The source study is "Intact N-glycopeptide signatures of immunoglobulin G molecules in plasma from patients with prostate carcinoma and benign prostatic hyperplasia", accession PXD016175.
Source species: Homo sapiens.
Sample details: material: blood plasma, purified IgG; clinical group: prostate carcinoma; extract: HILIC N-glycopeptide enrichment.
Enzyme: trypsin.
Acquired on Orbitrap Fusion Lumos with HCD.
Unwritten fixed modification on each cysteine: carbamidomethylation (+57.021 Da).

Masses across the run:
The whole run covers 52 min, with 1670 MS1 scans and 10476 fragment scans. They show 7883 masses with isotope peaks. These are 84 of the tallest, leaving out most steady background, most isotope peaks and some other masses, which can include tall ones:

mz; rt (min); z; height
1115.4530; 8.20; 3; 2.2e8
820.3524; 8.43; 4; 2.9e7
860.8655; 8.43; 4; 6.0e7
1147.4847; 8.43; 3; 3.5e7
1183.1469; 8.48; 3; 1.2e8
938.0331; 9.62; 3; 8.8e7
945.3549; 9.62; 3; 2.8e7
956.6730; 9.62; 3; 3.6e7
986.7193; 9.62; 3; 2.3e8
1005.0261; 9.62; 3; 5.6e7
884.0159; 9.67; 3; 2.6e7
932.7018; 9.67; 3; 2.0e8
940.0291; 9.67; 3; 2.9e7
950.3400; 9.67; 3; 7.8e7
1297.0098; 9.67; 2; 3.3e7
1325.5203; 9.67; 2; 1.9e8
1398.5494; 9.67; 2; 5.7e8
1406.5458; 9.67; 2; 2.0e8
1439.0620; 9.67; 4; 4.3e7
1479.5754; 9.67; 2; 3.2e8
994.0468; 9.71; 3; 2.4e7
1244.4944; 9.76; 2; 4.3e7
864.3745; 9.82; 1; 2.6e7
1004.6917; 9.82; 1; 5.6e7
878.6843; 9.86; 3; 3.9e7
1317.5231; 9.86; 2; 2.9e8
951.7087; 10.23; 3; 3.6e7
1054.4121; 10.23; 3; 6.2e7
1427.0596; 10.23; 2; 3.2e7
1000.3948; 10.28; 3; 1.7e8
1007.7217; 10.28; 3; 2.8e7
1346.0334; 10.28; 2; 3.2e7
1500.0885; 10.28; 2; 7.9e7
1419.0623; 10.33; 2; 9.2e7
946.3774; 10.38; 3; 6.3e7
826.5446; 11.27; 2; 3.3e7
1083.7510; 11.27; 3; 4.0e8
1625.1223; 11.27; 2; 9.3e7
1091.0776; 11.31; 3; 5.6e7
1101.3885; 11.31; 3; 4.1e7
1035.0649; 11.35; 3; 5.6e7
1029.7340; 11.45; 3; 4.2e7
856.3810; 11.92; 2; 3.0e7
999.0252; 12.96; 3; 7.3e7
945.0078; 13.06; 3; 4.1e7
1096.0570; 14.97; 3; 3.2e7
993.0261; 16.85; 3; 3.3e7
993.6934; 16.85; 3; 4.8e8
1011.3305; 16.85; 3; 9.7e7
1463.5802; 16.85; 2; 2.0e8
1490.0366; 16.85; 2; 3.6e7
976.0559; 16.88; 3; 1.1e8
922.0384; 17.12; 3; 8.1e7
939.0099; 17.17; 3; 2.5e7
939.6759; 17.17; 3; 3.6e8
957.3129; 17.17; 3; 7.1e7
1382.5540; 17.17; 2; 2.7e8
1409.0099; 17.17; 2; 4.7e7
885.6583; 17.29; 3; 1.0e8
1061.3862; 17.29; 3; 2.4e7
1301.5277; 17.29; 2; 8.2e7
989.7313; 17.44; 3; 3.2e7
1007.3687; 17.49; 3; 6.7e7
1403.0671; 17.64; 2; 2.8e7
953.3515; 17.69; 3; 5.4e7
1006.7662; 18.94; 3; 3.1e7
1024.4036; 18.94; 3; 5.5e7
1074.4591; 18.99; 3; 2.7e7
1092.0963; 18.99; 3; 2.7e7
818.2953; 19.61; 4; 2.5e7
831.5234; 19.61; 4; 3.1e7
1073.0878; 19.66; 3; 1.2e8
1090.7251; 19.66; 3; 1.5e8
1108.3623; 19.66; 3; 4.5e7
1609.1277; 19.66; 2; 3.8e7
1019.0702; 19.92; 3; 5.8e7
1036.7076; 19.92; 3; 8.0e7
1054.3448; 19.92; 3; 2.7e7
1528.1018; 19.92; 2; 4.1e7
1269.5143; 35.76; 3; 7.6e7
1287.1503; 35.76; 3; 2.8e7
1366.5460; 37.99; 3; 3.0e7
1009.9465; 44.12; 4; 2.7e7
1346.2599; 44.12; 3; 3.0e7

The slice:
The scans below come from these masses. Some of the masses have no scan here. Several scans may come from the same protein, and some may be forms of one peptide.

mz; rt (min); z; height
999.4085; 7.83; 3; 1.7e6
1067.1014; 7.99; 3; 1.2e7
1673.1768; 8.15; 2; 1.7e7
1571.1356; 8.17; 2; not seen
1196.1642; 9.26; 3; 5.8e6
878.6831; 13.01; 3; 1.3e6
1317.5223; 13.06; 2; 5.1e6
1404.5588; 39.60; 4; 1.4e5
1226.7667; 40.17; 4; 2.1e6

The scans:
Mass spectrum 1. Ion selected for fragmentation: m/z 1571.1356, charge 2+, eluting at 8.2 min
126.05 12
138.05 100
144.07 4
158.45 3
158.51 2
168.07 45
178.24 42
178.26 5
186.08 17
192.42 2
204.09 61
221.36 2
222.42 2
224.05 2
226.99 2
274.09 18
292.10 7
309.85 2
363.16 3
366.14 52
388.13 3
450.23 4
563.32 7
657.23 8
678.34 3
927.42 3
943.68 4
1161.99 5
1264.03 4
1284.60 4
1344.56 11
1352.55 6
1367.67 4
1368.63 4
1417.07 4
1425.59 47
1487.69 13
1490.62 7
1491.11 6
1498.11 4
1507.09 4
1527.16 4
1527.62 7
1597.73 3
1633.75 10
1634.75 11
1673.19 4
Suggested sequence: YKN[Glycan:HexNAc3Hex5Fuc1NeuAc1]NSDISSTR - 90%
Annotation:
HexNAc fragment	138.05
HexNAc fragment	144.07
HexNAc-2H2O	168.07
HexNAc-H2O	186.08
HexNAc	204.09
NeuAc-H2O	274.09
NeuAc	292.10
HexHexNAc	366.14
y4	450.23
y5	563.32
HexHexNAcNeuAc	657.23
y6	678.34
Y0	1284.60
Y1	1487.69
Y1+Fuc	1633.75
Y1+Fuc M+1	1634.75

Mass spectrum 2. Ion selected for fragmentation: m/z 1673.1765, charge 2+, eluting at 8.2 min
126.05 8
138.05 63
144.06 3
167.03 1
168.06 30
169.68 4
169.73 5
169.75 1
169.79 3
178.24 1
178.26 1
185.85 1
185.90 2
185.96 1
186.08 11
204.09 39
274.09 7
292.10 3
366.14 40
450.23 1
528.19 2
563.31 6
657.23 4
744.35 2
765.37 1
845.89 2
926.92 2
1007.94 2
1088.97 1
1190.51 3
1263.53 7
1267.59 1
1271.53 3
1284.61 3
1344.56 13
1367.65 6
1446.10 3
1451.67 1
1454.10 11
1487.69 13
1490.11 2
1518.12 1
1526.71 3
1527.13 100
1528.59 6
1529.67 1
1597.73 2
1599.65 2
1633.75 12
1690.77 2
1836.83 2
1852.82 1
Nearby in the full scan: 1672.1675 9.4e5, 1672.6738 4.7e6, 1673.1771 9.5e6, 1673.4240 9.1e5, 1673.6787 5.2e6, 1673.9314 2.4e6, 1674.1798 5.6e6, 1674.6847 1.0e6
Suggested sequence: YKN[Glycan:HexNAc4Hex5Fuc1NeuAc1]NSDISSTR via the M+1 peak - 90%
Annotation:
HexNAc fragment	138.05
HexNAc fragment	144.06
HexNAc-2H2O	168.06
HexNAc-H2O	186.08
HexNAc	204.09
NeuAc-H2O	274.09
NeuAc	292.10
HexHexNAc	366.14
y4	450.23
Hex2HexNAc	528.19
y5	563.31
HexHexNAcNeuAc	657.23
Y1²⁺	744.35
y7	765.37
Y2²⁺	845.89
Y3²⁺	926.92
Y4²⁺	1007.94
Y5²⁺	1088.97
Y0	1284.61
Y1	1487.69
Y1+Fuc	1633.75
Y2	1690.77
Y2+Fuc	1836.83
Y3	1852.82

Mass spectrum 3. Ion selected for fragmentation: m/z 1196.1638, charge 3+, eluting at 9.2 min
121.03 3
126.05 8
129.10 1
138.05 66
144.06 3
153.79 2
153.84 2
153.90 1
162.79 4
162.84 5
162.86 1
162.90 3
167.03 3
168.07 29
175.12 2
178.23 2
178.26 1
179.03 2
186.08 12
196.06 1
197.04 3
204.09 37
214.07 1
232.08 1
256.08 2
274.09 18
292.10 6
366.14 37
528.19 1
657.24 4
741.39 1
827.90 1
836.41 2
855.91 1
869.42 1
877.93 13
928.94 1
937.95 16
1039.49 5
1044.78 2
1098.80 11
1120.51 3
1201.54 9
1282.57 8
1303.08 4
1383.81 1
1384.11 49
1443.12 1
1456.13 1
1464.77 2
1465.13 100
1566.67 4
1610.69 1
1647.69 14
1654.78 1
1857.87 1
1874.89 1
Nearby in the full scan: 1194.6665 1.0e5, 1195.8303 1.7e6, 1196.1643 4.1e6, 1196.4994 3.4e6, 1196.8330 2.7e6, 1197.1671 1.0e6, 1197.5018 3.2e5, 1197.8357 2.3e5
Suggested sequence: no peptide assigned

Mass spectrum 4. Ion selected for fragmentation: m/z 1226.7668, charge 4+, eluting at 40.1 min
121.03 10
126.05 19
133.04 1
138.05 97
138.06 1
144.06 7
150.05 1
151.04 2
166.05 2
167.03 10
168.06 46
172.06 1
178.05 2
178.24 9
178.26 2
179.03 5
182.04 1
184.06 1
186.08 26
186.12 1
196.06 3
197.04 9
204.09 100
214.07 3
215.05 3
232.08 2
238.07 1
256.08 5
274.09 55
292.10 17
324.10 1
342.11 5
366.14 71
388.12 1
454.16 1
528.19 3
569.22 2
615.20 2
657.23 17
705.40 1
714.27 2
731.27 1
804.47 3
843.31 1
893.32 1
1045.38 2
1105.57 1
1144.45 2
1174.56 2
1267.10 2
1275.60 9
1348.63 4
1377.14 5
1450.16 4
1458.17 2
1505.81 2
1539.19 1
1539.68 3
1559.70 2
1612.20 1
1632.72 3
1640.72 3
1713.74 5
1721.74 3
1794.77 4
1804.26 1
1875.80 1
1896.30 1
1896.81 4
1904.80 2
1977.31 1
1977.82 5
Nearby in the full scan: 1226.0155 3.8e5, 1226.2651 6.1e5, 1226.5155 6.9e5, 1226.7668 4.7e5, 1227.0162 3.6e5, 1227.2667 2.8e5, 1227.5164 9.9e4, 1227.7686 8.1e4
Suggested sequence: LAGKPTHVNVSVVMAEVDGTCY, glycosylated (about 2556 Da of glycan, composition uncertain), taking the precursor as the M+1 isotope peak - 90%
Annotation:
imm. C(cam)	133.04
HexNAc fragment	138.05
HexNAc fragment	144.06
HexNAc-2H2O	168.06
HexNAc-H2O	186.08
int. GK	186.12
HexNAc	204.09
y2-H2O	324.10
y2	342.11
HexHexNAc	366.14
Hex2HexNAc	528.19
y5	615.20
b7	705.40
y6	714.27
b8	804.47
y7	843.31
y9	1045.38
y10	1144.45
Y1²⁺	1275.60
Y2²⁺	1377.14
Y3²⁺	1458.17
Y4²⁺	1539.19
Y4²⁺ M+1	1539.68

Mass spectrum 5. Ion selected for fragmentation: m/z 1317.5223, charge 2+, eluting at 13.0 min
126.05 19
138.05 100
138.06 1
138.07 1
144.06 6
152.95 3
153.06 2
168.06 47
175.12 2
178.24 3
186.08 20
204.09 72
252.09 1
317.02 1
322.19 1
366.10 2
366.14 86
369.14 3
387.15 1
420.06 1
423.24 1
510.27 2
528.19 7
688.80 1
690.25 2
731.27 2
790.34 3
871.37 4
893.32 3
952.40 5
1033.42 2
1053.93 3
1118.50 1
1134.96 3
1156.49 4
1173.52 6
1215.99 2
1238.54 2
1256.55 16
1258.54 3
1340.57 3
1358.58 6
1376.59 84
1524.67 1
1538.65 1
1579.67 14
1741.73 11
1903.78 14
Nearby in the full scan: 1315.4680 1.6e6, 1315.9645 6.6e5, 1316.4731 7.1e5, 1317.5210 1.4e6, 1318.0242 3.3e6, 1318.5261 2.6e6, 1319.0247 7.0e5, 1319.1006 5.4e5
Suggested sequence: EEQYN[Glycan:HexNAc4Hex4]STFR - 90%
Annotation:
HexNAc fragment	138.05
HexNAc fragment	144.06
HexNAc-2H2O	168.06
y1	175.12
HexNAc-H2O	186.08
HexNAc	204.09
y2	322.19
HexHexNAc	366.14
b3-H2O	369.14
b3	387.15
y3	423.24
y4	510.27
Hex2HexNAc	528.19
Y1²⁺	688.80
Y2²⁺	790.34
Y3²⁺	871.37
Y4²⁺	952.40
Y5²⁺	1033.42
Y0	1173.52
Y1	1376.59
Y2	1579.67
Y3	1741.73
Y4	1903.78

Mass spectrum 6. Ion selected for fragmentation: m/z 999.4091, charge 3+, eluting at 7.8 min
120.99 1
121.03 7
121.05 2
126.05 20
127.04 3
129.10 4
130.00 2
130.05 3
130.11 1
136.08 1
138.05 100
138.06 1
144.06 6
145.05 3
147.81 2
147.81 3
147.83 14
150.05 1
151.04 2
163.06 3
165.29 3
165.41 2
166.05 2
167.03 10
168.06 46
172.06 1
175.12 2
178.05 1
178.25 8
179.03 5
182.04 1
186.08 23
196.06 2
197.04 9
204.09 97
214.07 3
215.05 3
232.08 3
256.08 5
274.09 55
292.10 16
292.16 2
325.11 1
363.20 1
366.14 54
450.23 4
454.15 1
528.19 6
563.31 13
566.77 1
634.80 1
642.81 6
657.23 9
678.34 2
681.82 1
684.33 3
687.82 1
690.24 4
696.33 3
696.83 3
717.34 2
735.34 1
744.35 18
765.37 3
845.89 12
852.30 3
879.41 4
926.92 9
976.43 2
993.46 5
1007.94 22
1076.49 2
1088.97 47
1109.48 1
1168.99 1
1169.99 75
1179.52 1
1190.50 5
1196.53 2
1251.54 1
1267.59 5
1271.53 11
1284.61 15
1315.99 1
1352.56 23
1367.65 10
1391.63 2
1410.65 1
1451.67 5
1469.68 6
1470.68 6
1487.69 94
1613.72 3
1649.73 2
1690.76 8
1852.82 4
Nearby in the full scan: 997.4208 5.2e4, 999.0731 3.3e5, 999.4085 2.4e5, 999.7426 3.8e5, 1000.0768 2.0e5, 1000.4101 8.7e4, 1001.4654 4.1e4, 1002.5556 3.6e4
Suggested sequence: YKN[Glycan:HexNAc3Hex5NeuAc1]NSDISSTR via the M+1 peak - 90%
Annotation:
imm. Y	136.08
HexNAc fragment	138.05
HexNAc fragment	144.06
HexNAc-2H2O	168.06
y1	175.12
HexNAc-H2O	186.08
HexNAc	204.09
NeuAc-H2O	274.09
NeuAc	292.10
b2	292.16
y3	363.20
HexHexNAc	366.14
y4	450.23
Hex2HexNAc	528.19
y5	563.31
Y0²⁺	642.81
HexHexNAcNeuAc	657.23
y6	678.34
Y1²⁺	744.35
y7	765.37
Y2²⁺	845.89
y8	879.41
Y3²⁺	926.92
y9-NH3	976.43
y9	993.46
Y4²⁺	1007.94
Y5²⁺	1088.97
Y0	1284.61
Y1	1487.69
Y2	1690.76
Y3	1852.82

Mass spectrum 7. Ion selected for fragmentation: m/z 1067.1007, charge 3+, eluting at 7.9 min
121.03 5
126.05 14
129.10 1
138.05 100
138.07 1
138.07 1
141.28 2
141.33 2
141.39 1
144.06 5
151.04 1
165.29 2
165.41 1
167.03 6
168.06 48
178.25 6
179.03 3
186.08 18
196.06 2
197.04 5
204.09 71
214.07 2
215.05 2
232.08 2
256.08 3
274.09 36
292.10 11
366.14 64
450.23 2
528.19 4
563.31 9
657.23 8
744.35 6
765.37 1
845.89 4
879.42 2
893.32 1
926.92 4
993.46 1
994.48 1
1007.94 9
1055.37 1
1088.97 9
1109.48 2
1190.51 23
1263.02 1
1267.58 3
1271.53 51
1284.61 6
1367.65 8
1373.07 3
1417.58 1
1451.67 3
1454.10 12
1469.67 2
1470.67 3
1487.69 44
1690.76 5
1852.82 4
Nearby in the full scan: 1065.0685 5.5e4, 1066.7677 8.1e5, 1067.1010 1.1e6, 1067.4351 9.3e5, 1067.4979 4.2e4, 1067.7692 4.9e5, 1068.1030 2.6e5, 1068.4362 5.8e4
Suggested sequence: YKN[Glycan:HexNAc4Hex5NeuAc1]NSDISSTR via the M+1 peak - 90%
Annotation:
HexNAc fragment	138.05
b2-NH3²⁺	138.07
HexNAc fragment	144.06
HexNAc-2H2O	168.06
HexNAc-H2O	186.08
HexNAc	204.09
NeuAc-H2O	274.09
NeuAc	292.10
HexHexNAc	366.14
y4	450.23
Hex2HexNAc	528.19
y5	563.31
HexHexNAcNeuAc	657.23
Y1²⁺	744.35
y7	765.37
Y2²⁺	845.89
y8	879.42
Y3²⁺	926.92
y9	993.46
Y4²⁺	1007.94
Y5²⁺	1088.97
Y0	1284.61
Y1	1487.69
Y2	1690.76
Y3	1852.82

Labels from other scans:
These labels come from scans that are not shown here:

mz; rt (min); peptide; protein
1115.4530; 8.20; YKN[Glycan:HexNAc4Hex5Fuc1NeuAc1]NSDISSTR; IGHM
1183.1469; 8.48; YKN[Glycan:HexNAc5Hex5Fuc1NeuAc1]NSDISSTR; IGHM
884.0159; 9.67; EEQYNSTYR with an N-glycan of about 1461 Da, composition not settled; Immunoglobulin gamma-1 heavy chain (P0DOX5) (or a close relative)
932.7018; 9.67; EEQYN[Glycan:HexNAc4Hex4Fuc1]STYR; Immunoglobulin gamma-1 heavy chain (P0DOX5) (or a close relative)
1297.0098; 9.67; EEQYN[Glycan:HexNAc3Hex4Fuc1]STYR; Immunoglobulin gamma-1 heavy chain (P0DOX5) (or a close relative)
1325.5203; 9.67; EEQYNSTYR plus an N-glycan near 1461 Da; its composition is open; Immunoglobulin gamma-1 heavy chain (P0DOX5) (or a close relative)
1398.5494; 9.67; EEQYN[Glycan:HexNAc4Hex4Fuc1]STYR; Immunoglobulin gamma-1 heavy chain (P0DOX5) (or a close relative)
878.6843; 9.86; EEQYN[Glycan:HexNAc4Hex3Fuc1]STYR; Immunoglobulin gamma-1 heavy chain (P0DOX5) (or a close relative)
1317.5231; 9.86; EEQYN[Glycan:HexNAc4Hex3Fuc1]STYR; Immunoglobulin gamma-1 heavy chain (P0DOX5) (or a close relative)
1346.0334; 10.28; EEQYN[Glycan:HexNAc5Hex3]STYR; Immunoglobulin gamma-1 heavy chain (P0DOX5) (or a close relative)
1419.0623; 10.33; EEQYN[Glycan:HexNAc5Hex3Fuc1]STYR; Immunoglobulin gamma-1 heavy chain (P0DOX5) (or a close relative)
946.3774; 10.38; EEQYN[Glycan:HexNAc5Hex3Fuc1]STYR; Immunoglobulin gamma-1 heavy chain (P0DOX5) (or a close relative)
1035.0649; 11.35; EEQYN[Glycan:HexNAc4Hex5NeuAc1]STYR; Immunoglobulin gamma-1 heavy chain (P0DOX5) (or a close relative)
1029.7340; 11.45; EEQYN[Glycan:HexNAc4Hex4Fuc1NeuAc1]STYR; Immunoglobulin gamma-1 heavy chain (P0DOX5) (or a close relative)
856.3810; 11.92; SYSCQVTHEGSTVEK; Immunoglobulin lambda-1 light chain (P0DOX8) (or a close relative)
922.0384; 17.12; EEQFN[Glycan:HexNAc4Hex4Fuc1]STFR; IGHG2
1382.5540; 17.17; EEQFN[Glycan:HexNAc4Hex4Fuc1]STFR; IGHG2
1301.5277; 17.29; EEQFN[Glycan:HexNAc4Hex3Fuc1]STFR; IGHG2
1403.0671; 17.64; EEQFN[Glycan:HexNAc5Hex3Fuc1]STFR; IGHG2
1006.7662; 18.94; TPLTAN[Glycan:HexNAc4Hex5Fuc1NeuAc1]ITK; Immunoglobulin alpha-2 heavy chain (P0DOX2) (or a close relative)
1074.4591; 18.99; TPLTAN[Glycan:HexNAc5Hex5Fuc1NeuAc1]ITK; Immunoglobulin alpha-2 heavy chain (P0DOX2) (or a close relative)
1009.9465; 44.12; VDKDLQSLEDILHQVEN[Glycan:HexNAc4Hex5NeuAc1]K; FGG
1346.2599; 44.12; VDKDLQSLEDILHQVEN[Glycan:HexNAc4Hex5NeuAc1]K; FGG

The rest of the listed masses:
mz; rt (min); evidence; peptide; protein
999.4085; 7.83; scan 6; YKN[Glycan:HexNAc3Hex5NeuAc1]NSDISSTR via the M+1 peak; IGHM
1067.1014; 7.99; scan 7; YKN[Glycan:HexNAc4Hex5NeuAc1]NSDISSTR via the M+1 peak; IGHM
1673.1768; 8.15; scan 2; YKN[Glycan:HexNAc4Hex5Fuc1NeuAc1]NSDISSTR via the M+1 peak; IGHM
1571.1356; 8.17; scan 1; YKN[Glycan:HexNAc3Hex5Fuc1NeuAc1]NSDISSTR; IGHM
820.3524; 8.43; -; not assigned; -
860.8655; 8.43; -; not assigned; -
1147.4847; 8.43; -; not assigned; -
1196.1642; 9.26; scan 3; not assigned; -
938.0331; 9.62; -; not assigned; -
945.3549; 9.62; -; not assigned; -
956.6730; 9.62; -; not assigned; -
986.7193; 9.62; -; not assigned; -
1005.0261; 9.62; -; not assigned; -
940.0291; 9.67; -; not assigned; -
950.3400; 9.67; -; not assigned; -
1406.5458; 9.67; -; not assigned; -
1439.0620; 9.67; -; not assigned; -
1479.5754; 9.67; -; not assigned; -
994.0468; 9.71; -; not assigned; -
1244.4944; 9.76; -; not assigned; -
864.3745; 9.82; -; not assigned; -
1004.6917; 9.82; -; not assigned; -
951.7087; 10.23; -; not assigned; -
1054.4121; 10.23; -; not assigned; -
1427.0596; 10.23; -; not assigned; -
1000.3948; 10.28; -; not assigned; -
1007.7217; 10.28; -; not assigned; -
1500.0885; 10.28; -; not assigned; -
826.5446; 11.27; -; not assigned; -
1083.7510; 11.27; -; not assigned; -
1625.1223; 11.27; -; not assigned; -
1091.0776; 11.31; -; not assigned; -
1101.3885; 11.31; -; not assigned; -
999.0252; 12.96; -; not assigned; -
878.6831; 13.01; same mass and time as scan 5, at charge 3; EEQYN[Glycan:HexNAc4Hex4]STFR; IGHG3
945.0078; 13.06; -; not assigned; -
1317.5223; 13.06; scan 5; EEQYN[Glycan:HexNAc4Hex4]STFR; IGHG3
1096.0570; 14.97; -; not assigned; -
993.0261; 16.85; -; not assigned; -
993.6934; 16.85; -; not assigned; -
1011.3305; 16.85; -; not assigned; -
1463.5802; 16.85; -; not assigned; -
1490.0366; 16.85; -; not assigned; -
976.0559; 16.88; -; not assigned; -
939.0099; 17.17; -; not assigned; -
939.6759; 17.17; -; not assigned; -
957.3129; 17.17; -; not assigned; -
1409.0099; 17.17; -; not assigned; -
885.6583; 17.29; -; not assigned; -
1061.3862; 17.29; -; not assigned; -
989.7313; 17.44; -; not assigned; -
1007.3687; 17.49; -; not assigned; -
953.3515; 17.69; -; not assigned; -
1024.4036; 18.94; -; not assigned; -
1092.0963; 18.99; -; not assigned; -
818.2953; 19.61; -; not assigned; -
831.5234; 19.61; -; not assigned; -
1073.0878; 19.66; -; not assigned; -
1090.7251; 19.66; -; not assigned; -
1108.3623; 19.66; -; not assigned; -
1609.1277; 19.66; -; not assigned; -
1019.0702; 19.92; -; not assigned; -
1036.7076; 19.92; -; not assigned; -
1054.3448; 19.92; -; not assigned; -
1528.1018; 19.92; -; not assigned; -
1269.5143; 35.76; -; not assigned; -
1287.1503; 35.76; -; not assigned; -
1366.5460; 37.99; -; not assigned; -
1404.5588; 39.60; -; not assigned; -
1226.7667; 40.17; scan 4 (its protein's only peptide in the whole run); LAGKPTHVNVSVVMAEVDGTCY with an N-glycan of about 2556 Da, composition not settled, taking the precursor as the M+1 isotope peak; IGHA1 (rests on one peptide)